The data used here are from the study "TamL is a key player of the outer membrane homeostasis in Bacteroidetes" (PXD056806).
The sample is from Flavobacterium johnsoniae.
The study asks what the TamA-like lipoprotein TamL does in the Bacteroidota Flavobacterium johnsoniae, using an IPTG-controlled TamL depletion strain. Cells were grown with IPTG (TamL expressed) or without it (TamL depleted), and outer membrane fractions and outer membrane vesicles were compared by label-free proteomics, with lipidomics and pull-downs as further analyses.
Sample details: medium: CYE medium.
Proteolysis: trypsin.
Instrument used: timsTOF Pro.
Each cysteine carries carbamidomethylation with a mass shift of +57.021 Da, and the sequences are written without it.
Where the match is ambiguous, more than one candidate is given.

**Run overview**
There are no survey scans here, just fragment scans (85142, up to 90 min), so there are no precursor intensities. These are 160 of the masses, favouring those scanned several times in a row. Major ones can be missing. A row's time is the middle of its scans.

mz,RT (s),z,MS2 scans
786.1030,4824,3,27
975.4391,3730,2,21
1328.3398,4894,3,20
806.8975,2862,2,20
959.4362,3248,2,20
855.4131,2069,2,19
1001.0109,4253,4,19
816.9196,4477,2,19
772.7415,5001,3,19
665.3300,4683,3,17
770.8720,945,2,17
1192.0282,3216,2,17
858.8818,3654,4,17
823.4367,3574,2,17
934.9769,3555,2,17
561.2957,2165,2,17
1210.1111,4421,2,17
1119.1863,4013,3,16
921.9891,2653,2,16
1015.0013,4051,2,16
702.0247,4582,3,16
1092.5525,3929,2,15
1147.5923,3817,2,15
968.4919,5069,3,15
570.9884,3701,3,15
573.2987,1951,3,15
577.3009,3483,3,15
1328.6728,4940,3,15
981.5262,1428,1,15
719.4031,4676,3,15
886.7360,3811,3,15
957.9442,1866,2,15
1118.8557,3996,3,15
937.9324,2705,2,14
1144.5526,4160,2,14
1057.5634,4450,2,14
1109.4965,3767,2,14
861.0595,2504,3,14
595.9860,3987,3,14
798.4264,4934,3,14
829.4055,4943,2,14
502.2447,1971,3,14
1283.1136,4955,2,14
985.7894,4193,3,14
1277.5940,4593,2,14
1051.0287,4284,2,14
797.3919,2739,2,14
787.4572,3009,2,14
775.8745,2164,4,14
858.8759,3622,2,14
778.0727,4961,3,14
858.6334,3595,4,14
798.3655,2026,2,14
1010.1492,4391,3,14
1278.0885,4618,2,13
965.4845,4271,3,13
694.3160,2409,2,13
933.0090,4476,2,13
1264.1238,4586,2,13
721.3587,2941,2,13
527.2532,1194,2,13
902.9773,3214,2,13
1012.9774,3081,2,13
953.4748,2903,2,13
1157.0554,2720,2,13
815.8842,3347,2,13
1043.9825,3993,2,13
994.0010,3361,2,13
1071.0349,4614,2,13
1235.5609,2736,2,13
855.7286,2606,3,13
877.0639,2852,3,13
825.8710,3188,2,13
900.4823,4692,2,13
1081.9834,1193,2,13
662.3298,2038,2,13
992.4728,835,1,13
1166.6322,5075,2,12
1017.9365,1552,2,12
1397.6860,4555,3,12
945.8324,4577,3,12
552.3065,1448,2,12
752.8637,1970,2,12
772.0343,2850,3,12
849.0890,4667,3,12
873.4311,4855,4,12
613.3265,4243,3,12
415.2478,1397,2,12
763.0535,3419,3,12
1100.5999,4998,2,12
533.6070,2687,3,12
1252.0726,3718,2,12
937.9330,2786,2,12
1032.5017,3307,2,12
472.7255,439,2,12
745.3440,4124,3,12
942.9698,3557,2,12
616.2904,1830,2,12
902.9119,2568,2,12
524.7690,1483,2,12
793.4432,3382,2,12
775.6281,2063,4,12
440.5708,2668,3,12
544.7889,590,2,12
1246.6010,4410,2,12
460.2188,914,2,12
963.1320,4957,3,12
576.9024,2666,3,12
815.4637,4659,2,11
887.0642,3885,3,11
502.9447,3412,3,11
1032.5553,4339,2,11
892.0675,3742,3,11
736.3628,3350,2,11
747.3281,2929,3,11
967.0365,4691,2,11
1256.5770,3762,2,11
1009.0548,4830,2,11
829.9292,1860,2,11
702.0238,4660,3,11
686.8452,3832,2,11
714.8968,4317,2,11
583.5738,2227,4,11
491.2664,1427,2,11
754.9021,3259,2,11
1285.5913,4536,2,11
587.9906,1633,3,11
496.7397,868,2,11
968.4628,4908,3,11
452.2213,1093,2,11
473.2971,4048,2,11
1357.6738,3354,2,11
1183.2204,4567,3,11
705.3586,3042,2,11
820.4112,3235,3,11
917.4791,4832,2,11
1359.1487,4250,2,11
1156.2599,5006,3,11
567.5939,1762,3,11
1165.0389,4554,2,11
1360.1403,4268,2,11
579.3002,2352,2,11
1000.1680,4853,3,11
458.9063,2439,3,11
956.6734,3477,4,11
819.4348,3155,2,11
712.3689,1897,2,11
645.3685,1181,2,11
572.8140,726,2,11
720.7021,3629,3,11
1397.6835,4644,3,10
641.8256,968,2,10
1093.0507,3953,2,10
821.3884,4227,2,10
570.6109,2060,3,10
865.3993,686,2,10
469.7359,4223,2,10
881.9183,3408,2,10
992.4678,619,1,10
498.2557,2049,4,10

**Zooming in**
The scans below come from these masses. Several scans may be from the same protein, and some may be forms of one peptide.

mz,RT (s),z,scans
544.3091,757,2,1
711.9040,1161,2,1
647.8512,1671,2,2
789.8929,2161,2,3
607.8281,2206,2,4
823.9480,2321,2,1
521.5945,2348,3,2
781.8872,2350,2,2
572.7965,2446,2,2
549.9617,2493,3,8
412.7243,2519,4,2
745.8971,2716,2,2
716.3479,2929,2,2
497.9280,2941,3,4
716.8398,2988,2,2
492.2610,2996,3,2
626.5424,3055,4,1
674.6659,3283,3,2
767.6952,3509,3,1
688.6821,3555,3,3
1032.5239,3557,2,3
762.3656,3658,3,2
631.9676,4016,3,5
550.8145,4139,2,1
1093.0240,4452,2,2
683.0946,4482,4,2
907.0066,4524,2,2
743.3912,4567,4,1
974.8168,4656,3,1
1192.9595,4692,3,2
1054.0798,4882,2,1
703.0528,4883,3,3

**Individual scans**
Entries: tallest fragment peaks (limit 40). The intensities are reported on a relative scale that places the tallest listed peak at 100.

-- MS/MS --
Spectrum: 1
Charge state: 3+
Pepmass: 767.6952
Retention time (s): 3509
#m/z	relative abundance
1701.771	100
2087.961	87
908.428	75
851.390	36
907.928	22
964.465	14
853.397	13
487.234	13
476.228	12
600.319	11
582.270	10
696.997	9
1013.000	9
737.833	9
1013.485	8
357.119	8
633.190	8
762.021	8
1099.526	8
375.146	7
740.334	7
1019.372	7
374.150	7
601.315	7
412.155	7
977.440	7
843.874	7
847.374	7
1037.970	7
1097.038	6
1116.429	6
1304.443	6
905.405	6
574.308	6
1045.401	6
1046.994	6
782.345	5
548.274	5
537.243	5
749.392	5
Likeliest peptide: NVCLIPSSAHGTNPASAAM(ox)AGMK - 55%; else NVCLIPSSAHGTNPASAAMAGM(ox)K - 35%
Fragment assignments for the leading candidate: 357.119 b3-NH3 | 374.150 b3 | 487.234 b4 | 537.243 internal-PSSAHG | 600.319 b5 | 762.021 prec-NH3+++ | 782.345 y8 | 851.390 y18++ | 853.397 y9 | 907.928 y19++ | 964.465 y20++ | 1701.771 y18 | 2087.961 y21

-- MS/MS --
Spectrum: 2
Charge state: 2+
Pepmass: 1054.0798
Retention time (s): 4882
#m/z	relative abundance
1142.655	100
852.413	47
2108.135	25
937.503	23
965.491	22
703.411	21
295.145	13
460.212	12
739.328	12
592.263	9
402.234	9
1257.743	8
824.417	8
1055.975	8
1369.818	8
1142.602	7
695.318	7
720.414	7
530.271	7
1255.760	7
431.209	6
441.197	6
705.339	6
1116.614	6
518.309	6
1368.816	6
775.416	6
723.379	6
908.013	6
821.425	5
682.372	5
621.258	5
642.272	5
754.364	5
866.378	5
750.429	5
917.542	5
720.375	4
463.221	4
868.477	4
Likeliest peptide: FFVSEEILPQTLSVLQTR - 90%
Fragment assignments: 295.145 b2 | 463.221 internal-FVSE | 703.411 y6 | 739.328 b6 | 824.417 a7 | 852.413 b7 | 917.542 y8 | 937.503 a8 | 965.491 b8 | 1142.655 y10 | 1368.816 y12 | 1369.818 y12 isotope

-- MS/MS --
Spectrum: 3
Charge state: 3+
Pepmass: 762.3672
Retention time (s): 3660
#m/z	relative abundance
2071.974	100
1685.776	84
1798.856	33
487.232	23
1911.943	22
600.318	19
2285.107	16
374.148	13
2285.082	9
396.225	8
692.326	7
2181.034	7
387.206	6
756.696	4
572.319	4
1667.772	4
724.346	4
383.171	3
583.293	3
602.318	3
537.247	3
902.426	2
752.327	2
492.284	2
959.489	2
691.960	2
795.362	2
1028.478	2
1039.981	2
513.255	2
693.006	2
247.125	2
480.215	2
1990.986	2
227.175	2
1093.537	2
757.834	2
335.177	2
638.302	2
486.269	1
Likeliest peptide: NVCLIPSSAHGTNPASAAMAGMK - 90%
Fragment assignments: 227.175 internal-LI | 335.177 y3 | 374.148 b3 | 387.206 internal-CLI | 487.232 b4 | 537.247 y5 | 572.319 a5 | 583.293 b5-NH3 | 600.318 b5 | 756.696 prec-NH3+++ | 1667.772 y18-H2O | 1685.776 y18 | 1798.856 y19 | 1911.943 y20 | 2071.974 y21 | 2285.082 prec

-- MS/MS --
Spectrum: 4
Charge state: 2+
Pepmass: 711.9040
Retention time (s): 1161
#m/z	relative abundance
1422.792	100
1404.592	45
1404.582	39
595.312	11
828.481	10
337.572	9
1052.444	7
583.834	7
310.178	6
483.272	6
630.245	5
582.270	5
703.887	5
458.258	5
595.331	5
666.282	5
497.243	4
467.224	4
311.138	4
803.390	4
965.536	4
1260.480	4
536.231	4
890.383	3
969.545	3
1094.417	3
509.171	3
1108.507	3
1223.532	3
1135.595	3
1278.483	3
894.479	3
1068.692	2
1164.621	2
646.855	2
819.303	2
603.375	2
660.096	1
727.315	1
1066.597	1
Likeliest peptide: KEVTHPQTIELK - 90%
Fragment assignments: 458.258 b4 | 483.272 y8++ | 595.312 b5 | 603.375 y5 | 803.390 b7-NH3 | 828.481 y7 | 965.536 y8 | 1066.597 y9 | 1422.792 prec

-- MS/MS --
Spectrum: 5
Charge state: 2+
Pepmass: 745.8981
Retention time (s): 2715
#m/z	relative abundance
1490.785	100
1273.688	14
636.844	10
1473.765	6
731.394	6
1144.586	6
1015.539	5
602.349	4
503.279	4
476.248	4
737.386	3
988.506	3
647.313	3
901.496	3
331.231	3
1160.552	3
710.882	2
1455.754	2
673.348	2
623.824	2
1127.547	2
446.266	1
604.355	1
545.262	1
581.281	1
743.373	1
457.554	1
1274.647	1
Likeliest peptide: AFKENGIEVGDIAK - 99%
Fragment assignments: 331.231 y3 | 446.266 y4 | 476.248 b4 | 503.279 y5 | 602.349 y6 | 636.844 y12++ | 647.313 b6 | 731.394 y7 | 737.386 prec-NH3++ | 743.373 b7-NH3 | 901.496 y9 | 988.506 b9 | 1015.539 y10 | 1127.547 y11-NH3 | 1144.586 y11 | 1160.552 b11 | 1490.785 prec

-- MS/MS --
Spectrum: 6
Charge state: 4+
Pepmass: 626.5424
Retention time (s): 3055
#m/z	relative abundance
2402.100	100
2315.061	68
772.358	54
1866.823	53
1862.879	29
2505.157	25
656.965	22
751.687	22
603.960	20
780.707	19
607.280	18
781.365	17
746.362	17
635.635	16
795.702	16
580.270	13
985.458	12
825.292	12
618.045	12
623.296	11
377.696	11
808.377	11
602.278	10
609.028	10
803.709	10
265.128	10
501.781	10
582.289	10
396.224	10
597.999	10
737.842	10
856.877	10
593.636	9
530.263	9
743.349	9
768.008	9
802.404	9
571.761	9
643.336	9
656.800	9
Likeliest peptide: TSSFLTHDVFNNHHSESQLM(ox)R - 60%; else something else - 40%
Fragment assignments: 743.349 y18+++ | 772.358 y19+++ | 802.404 y7-CH4SO | 856.877 y14-NH3++ | 985.458 y8-H2O | 1866.823 y15 | 2315.061 y19 | 2402.100 y20

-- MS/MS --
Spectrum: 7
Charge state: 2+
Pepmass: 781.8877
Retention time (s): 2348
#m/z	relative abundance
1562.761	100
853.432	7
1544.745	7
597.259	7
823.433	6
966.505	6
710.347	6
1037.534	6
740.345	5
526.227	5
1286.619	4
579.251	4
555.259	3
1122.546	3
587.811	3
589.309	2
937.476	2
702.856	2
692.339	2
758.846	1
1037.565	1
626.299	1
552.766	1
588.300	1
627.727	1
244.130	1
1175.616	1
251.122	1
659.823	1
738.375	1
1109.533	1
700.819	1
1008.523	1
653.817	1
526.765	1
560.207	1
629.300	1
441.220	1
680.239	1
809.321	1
Likeliest peptide: SATEHAILNANYMK - 99%
Fragment assignments: 441.220 y3 | 526.227 b5 | 552.766 b11-H2O++ | 555.259 y4 | 579.251 b6-H2O | 587.811 y10++ | 597.259 b6 | 626.299 y5 | 692.339 b7-H2O | 702.856 y12++ | 710.347 b7 | 738.375 y13++ | 740.345 y6 | 823.433 b8 | 853.432 y7 | 937.476 b9 | 966.505 y8 | 1008.523 b10 | 1037.534 y9 | 1122.546 b11 | 1286.619 y11-NH3 | 1562.761 prec

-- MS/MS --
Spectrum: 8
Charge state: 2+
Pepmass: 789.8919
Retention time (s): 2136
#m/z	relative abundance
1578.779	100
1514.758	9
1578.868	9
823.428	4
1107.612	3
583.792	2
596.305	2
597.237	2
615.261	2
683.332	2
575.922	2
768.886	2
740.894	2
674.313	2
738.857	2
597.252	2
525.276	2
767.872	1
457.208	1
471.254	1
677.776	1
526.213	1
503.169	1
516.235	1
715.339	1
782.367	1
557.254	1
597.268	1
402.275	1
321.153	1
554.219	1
Likeliest peptide: SATEHAILNANYM(ox)K - 60%; else something else - 40%
Fragment assignments: 457.208 y3 | 554.219 y4-NH3 | 597.268 b6 | 823.428 b8

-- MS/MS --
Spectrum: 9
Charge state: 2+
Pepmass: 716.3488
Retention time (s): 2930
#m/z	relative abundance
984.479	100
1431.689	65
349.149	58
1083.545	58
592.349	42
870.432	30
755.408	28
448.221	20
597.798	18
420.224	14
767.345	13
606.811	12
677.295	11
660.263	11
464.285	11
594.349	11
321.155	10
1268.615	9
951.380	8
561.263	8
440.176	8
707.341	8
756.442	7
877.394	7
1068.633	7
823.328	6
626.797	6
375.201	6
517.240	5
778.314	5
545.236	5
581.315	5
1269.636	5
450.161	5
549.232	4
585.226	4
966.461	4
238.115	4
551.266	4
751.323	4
Likeliest peptide: YGQVNDYGAFVAK - 99%
Fragment assignments: 321.155 a3 | 349.149 b3 | 375.201 internal-GAFV | 420.224 a4 | 448.221 b4 | 450.161 internal-NDYG | 464.285 y4 | 545.236 b5-NH3 | 592.349 y6 | 597.798 y11-NH3++ | 660.263 b6-NH3 | 677.295 b6 | 707.341 prec-H2O++ | 755.408 y7 | 823.328 b7-NH3 | 870.432 y8 | 951.380 b9-NH3 | 966.461 y9-H2O | 984.479 y9 | 1083.545 y10 | 1268.615 y12 | 1431.689 prec

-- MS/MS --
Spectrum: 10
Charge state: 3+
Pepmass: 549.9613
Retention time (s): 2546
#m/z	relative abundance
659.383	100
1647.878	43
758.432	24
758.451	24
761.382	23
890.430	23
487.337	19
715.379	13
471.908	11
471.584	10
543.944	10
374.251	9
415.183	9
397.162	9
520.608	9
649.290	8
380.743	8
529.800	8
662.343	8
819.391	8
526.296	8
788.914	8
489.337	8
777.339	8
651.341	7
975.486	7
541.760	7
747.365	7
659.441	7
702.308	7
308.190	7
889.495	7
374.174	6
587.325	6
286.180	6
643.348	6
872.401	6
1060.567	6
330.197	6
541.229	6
Likeliest peptide: AFKEN(deam)GIEVGDIAKR - 80%; else something else - 20%
Fragment assignments: 330.197 y6++ | 374.251 y3 | 415.183 internal-EN(deam)GI | 487.337 y4 | 651.341 y12++ | 659.383 y6 | 715.379 y13++ | 758.451 y7 | 761.382 b7 | 788.914 y14++ | 872.401 b8-H2O | 890.430 b8 | 1647.878 prec

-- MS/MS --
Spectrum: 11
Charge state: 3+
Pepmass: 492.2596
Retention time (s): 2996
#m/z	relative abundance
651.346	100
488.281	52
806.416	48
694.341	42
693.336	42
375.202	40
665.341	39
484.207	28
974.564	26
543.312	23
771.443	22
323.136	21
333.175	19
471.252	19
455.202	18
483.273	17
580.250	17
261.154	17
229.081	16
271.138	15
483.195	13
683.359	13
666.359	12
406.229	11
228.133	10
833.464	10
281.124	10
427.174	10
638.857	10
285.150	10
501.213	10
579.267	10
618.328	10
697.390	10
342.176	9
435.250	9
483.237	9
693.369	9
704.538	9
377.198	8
Likeliest peptide: EAYHPILYLNNK - 90%
Fragment assignments: 228.133 internal-LN | 261.154 y2 | 342.176 internal-LNN | 375.202 y3 | 471.252 y4-NH3 | 483.195 b4-H2O | 488.281 y4 | 501.213 b4 | 580.250 b5-H2O | 651.346 y5 | 693.336 b6-H2O | 806.416 b7-H2O | 974.564 y8

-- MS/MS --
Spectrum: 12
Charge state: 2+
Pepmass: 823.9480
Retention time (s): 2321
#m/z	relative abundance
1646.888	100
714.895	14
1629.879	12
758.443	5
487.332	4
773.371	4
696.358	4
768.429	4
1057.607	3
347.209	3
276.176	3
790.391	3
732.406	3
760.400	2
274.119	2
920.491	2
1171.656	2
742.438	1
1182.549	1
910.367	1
Against scan 5, this peptide measures about 156.10 Da heavier. Shifted by that mass, divided by the ion's charge: scan 5's y3 to 487.332 (y4 here), y6 to 758.443 (y7 here), y9 to 1057.607 (y10 here), y10 to 1171.656 (y11 here), y12++ to 714.895 (y13++ here).
Likeliest peptide: AFKENGIEVGDIAKR - 99%
Fragment assignments: 347.209 b3 | 487.332 y4 | 714.895 y13++ | 732.406 a7 | 758.443 y7 | 760.400 b7 | 1057.607 y10 | 1171.656 y11 | 1646.888 prec

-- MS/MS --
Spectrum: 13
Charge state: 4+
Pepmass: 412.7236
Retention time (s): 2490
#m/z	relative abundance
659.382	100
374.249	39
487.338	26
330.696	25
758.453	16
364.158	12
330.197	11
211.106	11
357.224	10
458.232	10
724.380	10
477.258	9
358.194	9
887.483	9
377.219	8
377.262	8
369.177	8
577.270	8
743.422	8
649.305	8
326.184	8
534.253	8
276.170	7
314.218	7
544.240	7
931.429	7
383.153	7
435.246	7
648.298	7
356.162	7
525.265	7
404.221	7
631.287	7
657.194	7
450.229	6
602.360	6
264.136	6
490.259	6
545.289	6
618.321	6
Likeliest peptide: AFKEN(deam)GIEVGDIAKR - 90%
Fragment assignments: 276.170 internal-FK | 330.197 y6++ | 357.224 y3-NH3 | 358.194 y13++++ | 374.249 y3 | 435.246 y8-H2O++ | 458.232 b4-H2O | 477.258 y13+++ | 487.338 y4 | 602.360 y5 | 648.298 b6 | 659.382 y6 | 758.453 y7 | 887.483 y8

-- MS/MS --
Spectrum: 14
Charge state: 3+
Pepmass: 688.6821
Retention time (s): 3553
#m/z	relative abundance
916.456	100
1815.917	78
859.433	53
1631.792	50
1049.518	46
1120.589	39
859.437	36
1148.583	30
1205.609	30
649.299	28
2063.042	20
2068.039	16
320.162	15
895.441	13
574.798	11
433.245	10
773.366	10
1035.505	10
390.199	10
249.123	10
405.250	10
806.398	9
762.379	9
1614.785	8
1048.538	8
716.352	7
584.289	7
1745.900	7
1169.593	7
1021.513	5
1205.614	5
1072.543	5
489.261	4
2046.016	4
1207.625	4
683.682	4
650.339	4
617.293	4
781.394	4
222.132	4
Likeliest peptide: TFAIPHGGGGPGVGPICVNEK - 99%
Fragment assignments: 249.123 b2 | 320.162 b3 | 390.199 y3 | 405.250 a4 | 433.245 b4 | 489.261 y4 | 574.798 b13++ | 584.289 internal-PICVN | 649.299 y5 | 762.379 y6 | 781.394 b8 | 859.433 y7 | 895.441 b10 | 916.456 y8 | 1049.518 b12 | 1072.543 y10 | 1120.589 a13 | 1148.583 b13 | 1169.593 y11 | 1205.609 b14 | 1614.785 y17-NH3 | 1631.792 y17 | 1815.917 y19

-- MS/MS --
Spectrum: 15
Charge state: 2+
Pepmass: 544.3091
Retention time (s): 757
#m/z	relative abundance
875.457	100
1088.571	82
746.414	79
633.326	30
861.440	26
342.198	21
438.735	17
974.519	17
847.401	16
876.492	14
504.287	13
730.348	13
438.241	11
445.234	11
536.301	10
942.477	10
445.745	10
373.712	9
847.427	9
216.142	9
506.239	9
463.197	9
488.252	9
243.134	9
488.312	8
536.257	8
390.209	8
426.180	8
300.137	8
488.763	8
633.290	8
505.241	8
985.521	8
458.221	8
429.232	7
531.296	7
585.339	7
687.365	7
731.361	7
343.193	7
Likeliest peptide: IVEIENSKR - 99%
Fragment assignments: 243.134 internal-EI | 342.198 b3 | 373.712 y6++ | 429.232 y7-H2O++ | 438.241 y7++ | 504.287 y4 | 633.326 y5 | 746.414 y6 | 875.457 y7 | 974.519 y8

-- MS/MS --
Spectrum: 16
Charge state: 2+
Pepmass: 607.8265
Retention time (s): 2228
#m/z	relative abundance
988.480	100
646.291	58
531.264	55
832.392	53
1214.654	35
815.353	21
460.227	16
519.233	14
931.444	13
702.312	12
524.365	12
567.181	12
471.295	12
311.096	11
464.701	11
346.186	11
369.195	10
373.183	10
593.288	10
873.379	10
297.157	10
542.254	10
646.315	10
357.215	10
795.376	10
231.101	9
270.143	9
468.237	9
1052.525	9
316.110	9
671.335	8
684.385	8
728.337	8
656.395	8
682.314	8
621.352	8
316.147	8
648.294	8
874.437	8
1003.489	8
Likeliest peptide: IIGVSVDANGNR - 99%
Fragment assignments: 346.186 y3 | 357.215 internal-IGVS | 373.183 y7++ | 460.227 y4 | 531.264 y5 | 646.291 y6 | 728.337 y7-NH3 | 832.392 y8 | 988.480 y10 | 1214.654 prec

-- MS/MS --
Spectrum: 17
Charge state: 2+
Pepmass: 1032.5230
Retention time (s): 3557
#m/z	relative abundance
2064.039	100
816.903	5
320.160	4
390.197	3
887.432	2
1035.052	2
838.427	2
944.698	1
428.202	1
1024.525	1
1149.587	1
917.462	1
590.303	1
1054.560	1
Likeliest peptide: TFAIPHGGGGPGVGPICVNEK - 60%; else something else - 40%
Fragment assignments: 320.160 b3 | 390.197 y3 | 838.427 b9 | 2064.039 prec

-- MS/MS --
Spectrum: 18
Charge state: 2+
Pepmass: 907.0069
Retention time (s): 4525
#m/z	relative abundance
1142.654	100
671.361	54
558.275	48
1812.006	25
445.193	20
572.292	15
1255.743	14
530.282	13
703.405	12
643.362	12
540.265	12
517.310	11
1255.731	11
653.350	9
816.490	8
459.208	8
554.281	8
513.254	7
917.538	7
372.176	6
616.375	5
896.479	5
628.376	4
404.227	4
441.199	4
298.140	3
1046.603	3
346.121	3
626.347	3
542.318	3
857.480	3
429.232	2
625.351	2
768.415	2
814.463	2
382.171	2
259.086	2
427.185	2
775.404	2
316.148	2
Compared with scan 2, the neutral mass is about 294.15 Da lighter. Recurring here: that scan's y6, y8 and y10. Moved by the same mass: that scan's b6 to 445.193 (b4 here), b7 to 558.275 (b5 here), b8 to 671.361 (b6 here).
Likeliest peptide: VSEEILPQTLSVLQTR - 99%
Fragment assignments: 298.140 b3-H2O | 316.148 b3 | 372.176 internal-EEI | 404.227 y3 | 427.185 b4-H2O | 445.193 b4 | 459.208 internal-SEEI | 517.310 y4 | 530.282 a5 | 540.265 b5-H2O | 558.275 b5 | 616.375 y5 | 626.347 internal-PQTLSV | 628.376 y11++ | 643.362 a6 | 653.350 b6-H2O | 671.361 b6 | 703.405 y6 | 768.415 b7 | 816.490 y7 | 857.480 y15++ | 896.479 b8 | 917.538 y8 | 1142.654 y10 | 1255.731 y11

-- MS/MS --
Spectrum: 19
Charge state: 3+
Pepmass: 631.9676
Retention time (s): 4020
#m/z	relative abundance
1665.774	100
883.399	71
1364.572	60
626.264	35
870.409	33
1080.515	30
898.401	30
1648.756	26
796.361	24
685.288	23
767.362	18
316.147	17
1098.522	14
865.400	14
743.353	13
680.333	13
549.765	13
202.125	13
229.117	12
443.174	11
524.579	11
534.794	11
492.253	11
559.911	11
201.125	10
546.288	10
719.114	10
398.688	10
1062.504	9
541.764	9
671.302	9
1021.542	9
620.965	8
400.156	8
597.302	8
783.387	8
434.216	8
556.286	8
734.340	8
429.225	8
Likeliest peptide: DLSLNHSMISLGSCTMK - 99%
Fragment assignments: 201.125 a2 | 229.117 b2 | 316.147 b3 | 398.688 y7++ | 549.765 b10++ | 597.302 b11-H2O++ | 626.264 y5 | 680.333 b6 | 767.362 b7 | 796.361 y7 | 865.400 y8-H2O | 870.409 a8 | 883.399 y8 | 898.401 b8 | 1080.515 b10-H2O | 1098.522 b10 | 1648.756 y15-NH3 | 1665.774 y15

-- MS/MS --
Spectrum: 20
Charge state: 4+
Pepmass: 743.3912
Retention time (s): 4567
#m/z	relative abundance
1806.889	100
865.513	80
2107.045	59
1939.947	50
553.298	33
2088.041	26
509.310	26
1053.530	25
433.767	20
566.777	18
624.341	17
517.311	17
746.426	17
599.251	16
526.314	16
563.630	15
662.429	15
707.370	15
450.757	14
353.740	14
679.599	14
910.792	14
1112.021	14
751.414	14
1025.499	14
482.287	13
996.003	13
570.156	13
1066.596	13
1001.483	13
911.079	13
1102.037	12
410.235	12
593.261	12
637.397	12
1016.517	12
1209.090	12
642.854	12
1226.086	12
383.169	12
Likeliest peptide: LKAPLNLDPAMTEYEFANHIQELGKK - 90%
Fragment assignments: 517.311 b10++ | 553.298 internal-PLNLD | 624.341 b12-H2O++ | 637.397 b6 | 642.854 y11++ | 707.370 y12++ | 865.513 b8 | 996.003 y17-H2O++ | 1001.483 b18-NH3++ | 1053.530 y18++ | 1066.596 y9 | 1102.037 y19-H2O++ | 1806.889 y15 | 2088.041 y18-H2O

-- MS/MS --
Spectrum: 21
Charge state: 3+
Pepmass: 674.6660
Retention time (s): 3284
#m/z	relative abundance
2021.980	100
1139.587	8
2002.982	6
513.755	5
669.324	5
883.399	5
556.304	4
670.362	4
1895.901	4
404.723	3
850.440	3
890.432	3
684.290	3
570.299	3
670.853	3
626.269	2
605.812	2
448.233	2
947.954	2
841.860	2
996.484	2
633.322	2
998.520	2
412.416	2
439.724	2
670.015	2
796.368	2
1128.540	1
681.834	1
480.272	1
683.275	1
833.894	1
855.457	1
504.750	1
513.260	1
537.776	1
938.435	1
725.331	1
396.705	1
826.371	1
Against scan 19, the neutral mass is about 128.10 Da heavier. Shared peaks include that scan's y5, y7 and y8.
Likeliest peptide: KDLSLNHSMISLGSCTMK - 90%
Fragment assignments: 404.723 b7++ | 439.724 b8-NH3++ | 448.233 b8++ | 504.750 b9-H2O++ | 513.755 b9++ | 570.299 b10++ | 626.269 y5 | 670.362 b12++ | 683.275 y6 | 796.368 y7 | 883.399 y8 | 938.435 b17++ | 996.484 y9 | 1139.587 b10 | 2021.980 prec

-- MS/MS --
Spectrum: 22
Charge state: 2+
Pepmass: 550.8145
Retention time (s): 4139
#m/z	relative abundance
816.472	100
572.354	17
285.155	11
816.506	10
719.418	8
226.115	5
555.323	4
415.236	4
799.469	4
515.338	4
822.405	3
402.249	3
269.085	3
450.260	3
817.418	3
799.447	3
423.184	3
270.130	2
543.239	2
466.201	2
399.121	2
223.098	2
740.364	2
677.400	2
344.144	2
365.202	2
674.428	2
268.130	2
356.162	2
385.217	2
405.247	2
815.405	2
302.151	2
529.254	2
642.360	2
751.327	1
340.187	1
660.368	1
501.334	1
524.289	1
Likeliest peptide: NGIPFGLINR - 99%
Fragment assignments: 268.130 b3-NH3 | 285.155 b3 | 302.151 internal-PFG | 385.217 y3-NH3 | 402.249 y3 | 415.236 internal-GIPF | 515.338 y4 | 555.323 y5-NH3 | 572.354 y5 | 642.360 internal-PFGLIN | 719.418 y6 | 799.447 y7-NH3 | 816.472 y7

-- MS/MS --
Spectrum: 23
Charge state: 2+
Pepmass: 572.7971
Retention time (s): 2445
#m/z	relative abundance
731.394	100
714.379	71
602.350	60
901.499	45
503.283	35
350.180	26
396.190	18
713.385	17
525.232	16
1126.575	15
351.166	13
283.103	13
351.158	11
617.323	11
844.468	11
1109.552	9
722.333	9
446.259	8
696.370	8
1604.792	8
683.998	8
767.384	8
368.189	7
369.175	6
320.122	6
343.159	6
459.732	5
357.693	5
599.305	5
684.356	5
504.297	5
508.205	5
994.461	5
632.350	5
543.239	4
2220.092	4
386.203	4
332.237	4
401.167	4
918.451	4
Relative to scan 5, this peptide measures about 346.20 Da lighter. Shared peaks include scan 5's y4, y5, y6, y7 and y9.
Likeliest peptide: ENGIEVGDIAK - 99%
Fragment assignments: 283.103 b3-H2O | 357.693 y7-NH3++ | 396.190 b4-H2O | 401.167 internal-EVGD | 446.259 y4 | 503.283 y5 | 525.232 b5-H2O | 543.239 b5 | 602.350 y6 | 713.385 y7-H2O | 731.394 y7 | 844.468 y8 | 901.499 y9

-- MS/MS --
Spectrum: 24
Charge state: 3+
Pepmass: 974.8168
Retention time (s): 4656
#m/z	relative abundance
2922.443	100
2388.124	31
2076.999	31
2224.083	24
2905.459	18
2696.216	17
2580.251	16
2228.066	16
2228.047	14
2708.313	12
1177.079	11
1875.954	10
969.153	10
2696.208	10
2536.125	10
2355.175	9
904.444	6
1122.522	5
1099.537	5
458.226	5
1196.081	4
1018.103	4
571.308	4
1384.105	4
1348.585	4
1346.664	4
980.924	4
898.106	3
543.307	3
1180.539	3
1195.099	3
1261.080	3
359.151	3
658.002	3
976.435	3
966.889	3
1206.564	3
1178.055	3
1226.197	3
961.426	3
Likeliest peptide: TLQDLQFPTVLETISDGCNTDIGKEK - 60%; else something else - 40%
Fragment assignments: 458.226 b4 | 571.308 b5 | 969.153 prec-NH3+++ | 2076.999 y19 | 2224.083 y20 | 2580.251 y23 | 2708.313 y24 | 2922.443 prec

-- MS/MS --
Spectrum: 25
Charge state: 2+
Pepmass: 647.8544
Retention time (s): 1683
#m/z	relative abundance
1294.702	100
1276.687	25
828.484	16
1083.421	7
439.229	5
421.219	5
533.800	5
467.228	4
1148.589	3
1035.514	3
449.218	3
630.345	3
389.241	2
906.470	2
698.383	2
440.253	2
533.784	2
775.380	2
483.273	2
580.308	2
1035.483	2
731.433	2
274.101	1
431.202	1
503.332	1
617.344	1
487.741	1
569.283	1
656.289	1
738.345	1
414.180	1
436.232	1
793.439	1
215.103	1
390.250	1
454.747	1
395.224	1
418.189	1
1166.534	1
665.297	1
Likeliest peptide: EVTHPQTIELK - 99%
Fragment assignments: 389.241 y3 | 439.229 a4 | 449.218 b4-H2O | 467.228 b4 | 483.273 y8++ | 533.800 y9++ | 731.433 y6 | 775.380 b7-H2O | 828.484 y7 | 906.470 b8 | 1035.514 b9 | 1148.589 b10 | 1294.702 prec

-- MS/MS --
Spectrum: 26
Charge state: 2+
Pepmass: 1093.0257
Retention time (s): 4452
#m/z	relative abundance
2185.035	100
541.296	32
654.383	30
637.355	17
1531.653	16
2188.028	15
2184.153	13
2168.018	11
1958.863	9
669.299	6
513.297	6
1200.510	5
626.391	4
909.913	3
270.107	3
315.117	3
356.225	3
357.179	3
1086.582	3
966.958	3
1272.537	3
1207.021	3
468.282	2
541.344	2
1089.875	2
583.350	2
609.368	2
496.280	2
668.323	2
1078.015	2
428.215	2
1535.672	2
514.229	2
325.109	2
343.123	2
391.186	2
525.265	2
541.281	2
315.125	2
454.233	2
Likeliest peptide: ILANELPYATNANMMFDEK - 90%
Fragment assignments: 357.179 internal-NEL | 391.186 y3 | 428.215 internal-LANE | 454.233 internal-NELP | 541.296 b5 | 626.391 a6 | 637.355 b6-NH3 | 654.383 b6 | 669.299 y5 | 1086.582 b10 | 1200.510 y10 | 1531.653 y13 | 1958.863 y17 | 2185.035 prec

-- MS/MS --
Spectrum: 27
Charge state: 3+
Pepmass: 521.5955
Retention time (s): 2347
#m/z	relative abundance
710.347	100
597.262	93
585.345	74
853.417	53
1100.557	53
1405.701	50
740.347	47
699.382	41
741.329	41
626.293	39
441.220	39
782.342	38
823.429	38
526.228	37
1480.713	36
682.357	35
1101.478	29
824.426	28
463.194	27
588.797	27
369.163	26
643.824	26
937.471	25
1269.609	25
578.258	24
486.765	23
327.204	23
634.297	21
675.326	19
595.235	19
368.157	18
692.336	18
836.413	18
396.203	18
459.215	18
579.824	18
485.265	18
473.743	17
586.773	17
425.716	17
Same neutral mass as scan 7, at another charge and at about the same time. Recurring here: that scan's b6, b7, b8, b9, y3, y5, y6 and y7.
Likeliest peptide: SATEHAILNANYMK - 90%
Fragment assignments: 368.157 internal-TEH | 441.220 y3 | 463.194 internal-NANY | 526.228 b5 | 597.262 b6 | 626.293 y5 | 634.297 b12-H2O++ | 643.824 y11-NH3++ | 692.336 b7-H2O | 710.347 b7 | 740.347 y6 | 823.429 b8 | 824.426 b8 isotope | 836.413 y7-NH3 | 853.417 y7 | 937.471 b9

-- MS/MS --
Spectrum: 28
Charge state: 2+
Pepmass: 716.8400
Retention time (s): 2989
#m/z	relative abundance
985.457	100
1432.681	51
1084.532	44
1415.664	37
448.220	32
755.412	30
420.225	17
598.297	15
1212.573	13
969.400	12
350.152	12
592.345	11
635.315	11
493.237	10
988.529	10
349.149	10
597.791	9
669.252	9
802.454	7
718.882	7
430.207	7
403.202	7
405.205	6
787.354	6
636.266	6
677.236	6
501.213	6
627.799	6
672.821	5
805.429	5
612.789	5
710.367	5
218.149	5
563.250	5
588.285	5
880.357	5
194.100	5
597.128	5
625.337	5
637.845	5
Against scan 9, this peptide measures about 0.98 Da heavier. Recurring here: that scan's b3, b4, y6 and y7. Moved by the same mass: that scan's y9 to 985.457, y10 to 1084.532.
Likeliest peptide: YGQVN(deam)DYGAFVAK - 98%
Fragment assignments: 218.149 y2 | 349.149 b3 | 420.225 a4 | 430.207 b4-H2O | 448.220 b4 | 493.237 y9++ | 563.250 b5 | 592.345 y6 | 597.791 y11-H2O++ | 598.297 y11-NH3++ | 635.315 y12++ | 755.412 y7 | 880.357 b8-H2O | 969.400 b9 | 985.457 y9 | 1084.532 y10 | 1212.573 y11 | 1432.681 prec

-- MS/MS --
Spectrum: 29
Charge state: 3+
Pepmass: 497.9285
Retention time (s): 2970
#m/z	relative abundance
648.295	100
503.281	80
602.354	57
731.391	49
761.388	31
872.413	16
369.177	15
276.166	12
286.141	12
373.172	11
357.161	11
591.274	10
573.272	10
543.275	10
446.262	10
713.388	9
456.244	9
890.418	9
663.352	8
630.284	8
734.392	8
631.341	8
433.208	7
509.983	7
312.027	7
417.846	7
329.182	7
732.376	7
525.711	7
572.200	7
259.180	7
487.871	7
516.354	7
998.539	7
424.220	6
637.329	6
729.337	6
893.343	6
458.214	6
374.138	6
Against scan 5, this peptide measures about 0.98 Da heavier. Shared peaks include scan 5's y4, y5, y6 and y7. Shifted by that mass, divided by the ion's charge: that scan's b6 to 648.295, y12++ to 637.329.
Likeliest peptide: AFKEN(deam)GIEVGDIAK - 98%
Fragment assignments: 286.141 internal-N(deam)GI | 373.172 internal-KEN(deam) | 446.262 y4 | 503.281 y5 | 573.272 b5-H2O | 591.274 b5 | 602.354 y6 | 630.284 b6-H2O | 637.329 y12++ | 648.295 b6 | 713.388 y7-H2O | 731.391 y7 | 761.388 b7 | 872.413 b8-H2O | 890.418 b8

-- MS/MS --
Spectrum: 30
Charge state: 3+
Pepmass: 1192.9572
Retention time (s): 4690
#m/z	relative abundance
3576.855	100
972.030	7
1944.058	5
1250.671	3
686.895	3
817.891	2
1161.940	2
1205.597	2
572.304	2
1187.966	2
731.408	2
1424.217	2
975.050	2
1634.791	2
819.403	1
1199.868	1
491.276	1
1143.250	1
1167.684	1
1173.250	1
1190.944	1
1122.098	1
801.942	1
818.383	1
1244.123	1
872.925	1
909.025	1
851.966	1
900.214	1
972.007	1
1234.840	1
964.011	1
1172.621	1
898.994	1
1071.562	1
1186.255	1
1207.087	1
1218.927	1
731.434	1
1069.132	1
Likeliest peptide: KLEQQLNVITGFAGTTLQPNSGAQGEYAGLMAIR - 60%; else something else - 40%
Fragment assignments: 731.434 y7 | 817.891 y16++ | 872.925 y17-H2O++ | 898.994 b17-H2O++ | 972.030 b18++ | 1167.684 b10 | 1205.597 y24++ | 1634.791 y16 | 3576.855 prec

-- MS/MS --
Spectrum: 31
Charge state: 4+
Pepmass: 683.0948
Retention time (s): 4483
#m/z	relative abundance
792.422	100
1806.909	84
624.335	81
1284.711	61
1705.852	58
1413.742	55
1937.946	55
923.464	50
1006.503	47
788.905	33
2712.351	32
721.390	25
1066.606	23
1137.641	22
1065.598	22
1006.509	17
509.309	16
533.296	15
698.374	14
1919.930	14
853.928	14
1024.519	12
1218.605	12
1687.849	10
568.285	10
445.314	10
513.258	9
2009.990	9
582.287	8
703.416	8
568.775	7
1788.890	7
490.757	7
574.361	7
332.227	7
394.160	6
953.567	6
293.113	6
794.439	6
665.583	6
Against scan 20, the neutral mass is about 241.19 Da lighter. Recurring here: scan 20's y9 and y15. Moved by the same mass: scan 20's b8 to 624.335 (b6 here).
Likeliest peptide: APLNLDPAMTEYEFANHIQELGKK - 80%; else PALNLDPAMTEYEFANHIQELGKK - 20%
Fragment assignments for the leading candidate: 293.113 internal-EY | 332.227 y3 | 394.160 internal-TEY | 445.314 y4 | 509.309 b5 | 574.361 y5 | 624.335 b6 | 698.374 y12-H2O++ | 721.390 b7 | 788.905 y13++ | 792.422 b8 | 923.464 b9 | 1006.503 b10-H2O | 1024.519 b10 | 1066.606 y9 | 1137.641 y10 | 1284.711 y11 | 1413.742 y12 | 1687.849 y14-H2O | 1705.852 y14 | 1788.890 y15-H2O | 1806.909 y15 | 1919.930 y16-H2O | 1937.946 y16

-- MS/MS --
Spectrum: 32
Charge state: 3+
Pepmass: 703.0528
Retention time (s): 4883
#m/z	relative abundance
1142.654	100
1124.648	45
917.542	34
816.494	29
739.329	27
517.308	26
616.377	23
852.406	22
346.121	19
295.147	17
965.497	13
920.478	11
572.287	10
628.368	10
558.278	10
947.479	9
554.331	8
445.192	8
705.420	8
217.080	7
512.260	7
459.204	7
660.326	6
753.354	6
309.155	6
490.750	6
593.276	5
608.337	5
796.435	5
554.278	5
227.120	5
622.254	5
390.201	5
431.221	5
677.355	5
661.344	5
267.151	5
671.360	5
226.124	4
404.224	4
Same neutral mass as scan 2, in a different charge state and at about the same time. Shared peaks include scan 2's b2, b6, b7, b8, y8 and y10.
Likeliest peptide: FFVSEEILPQTLSVLQTR - 99%
Fragment assignments: 217.080 internal-SE | 267.151 a2 | 295.147 b2 | 346.121 internal-SEE | 404.224 y3 | 445.192 internal-VSEE | 517.308 y4 | 616.377 y5 | 628.368 y11++ | 739.329 b6 | 816.494 y7 | 852.406 b7 | 917.542 y8 | 947.479 b8-H2O | 965.497 b8 | 1124.648 y10-H2O | 1142.654 y10

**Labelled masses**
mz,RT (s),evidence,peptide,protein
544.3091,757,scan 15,IVEIENSKR,DNA mismatch repair protein MutS domain protein (A5FFT2)
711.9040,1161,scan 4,KEVTHPQTIELK,DNA mismatch repair protein MutS domain protein (A5FFT2)
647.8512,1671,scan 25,EVTHPQTIELK,DNA mismatch repair protein MutS domain protein (A5FFT2)
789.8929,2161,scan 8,SATEHAILNANYM(ox)K (uncertain),"gcvP, if the peptide is right"
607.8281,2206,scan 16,IIGVSVDANGNR,gcvP
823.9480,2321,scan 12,AFKENGIEVGDIAKR,gcvP
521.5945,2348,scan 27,SATEHAILNANYMK,gcvP
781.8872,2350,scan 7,SATEHAILNANYMK,gcvP
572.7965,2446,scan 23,ENGIEVGDIAK,gcvP
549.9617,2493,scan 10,AFKEN(deam)GIEVGDIAKR (uncertain),"gcvP, if the peptide is right"
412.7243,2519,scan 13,AFKEN(deam)GIEVGDIAKR,gcvP
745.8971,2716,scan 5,AFKENGIEVGDIAK,gcvP
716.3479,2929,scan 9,YGQVNDYGAFVAK,gcvP
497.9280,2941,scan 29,AFKEN(deam)GIEVGDIAK,gcvP
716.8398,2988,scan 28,YGQVN(deam)DYGAFVAK,gcvP
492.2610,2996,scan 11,EAYHPILYLNNK,DNA mismatch repair protein MutS domain protein (A5FFT2)
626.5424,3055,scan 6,TSSFLTHDVFNNHHSESQLM(ox)R (uncertain),"gcvP, if the peptide is right"
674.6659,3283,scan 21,KDLSLNHSMISLGSCTMK,gcvP
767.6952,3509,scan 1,NVCLIPSSAHGTNPASAAM(ox)AGMK (site uncertain),gcvP
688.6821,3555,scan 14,TFAIPHGGGGPGVGPICVNEK,gcvP
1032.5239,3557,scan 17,TFAIPHGGGGPGVGPICVNEK (uncertain),"gcvP, if the peptide is right"
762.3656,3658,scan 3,NVCLIPSSAHGTNPASAAMAGMK,gcvP
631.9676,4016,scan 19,DLSLNHSMISLGSCTMK,gcvP
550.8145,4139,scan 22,NGIPFGLINR,DNA mismatch repair protein MutS domain protein (A5FFT2)
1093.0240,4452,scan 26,ILANELPYATNANMMFDEK,DNA mismatch repair protein MutS domain protein (A5FFT2)
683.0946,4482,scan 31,APLNLDPAMTEYEFANHIQELGKK (uncertain),"gcvP, if the peptide is right"
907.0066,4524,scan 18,VSEEILPQTLSVLQTR,gcvP
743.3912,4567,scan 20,LKAPLNLDPAMTEYEFANHIQELGKK,gcvP
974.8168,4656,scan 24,TLQDLQFPTVLETISDGCNTDIGKEK (uncertain),"DNA mismatch repair protein MutS domain protein (A5FFT2), if the peptide is right"
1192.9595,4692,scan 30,KLEQQLNVITGFAGTTLQPNSGAQGEYAGLMAIR (uncertain),"gcvP, if the peptide is right"
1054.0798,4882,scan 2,FFVSEEILPQTLSVLQTR,gcvP
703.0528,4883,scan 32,FFVSEEILPQTLSVLQTR,gcvP

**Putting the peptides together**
- Scans 1, 2, 3, 5, 7, 9, 12, 13, 14, 16, 18, 19, 20, 21, 23, 27, 28, 29 and 32: 13 peptides of Glycine dehydrogenase (decarboxylating) (gcvP, A5FMT0). These scans cover residues 44-69, 169-186, 219-231, 297-308, 490-507, 588-610, 701-721, 771-784 and 812-826 of its 949 residues. Scans 6, 8, 10, 17, 30 and 31 may belong here too.
- Scans 4, 11, 15, 22, 25 and 26: 6 peptides of DNA mismatch repair protein MutS domain protein (Fjoh_2913, A5FFT2). These scans cover residues 307-318, 321-332, 462-480, 505-514 and 615-623 of its 721 residues. Scan 24 may belong here too.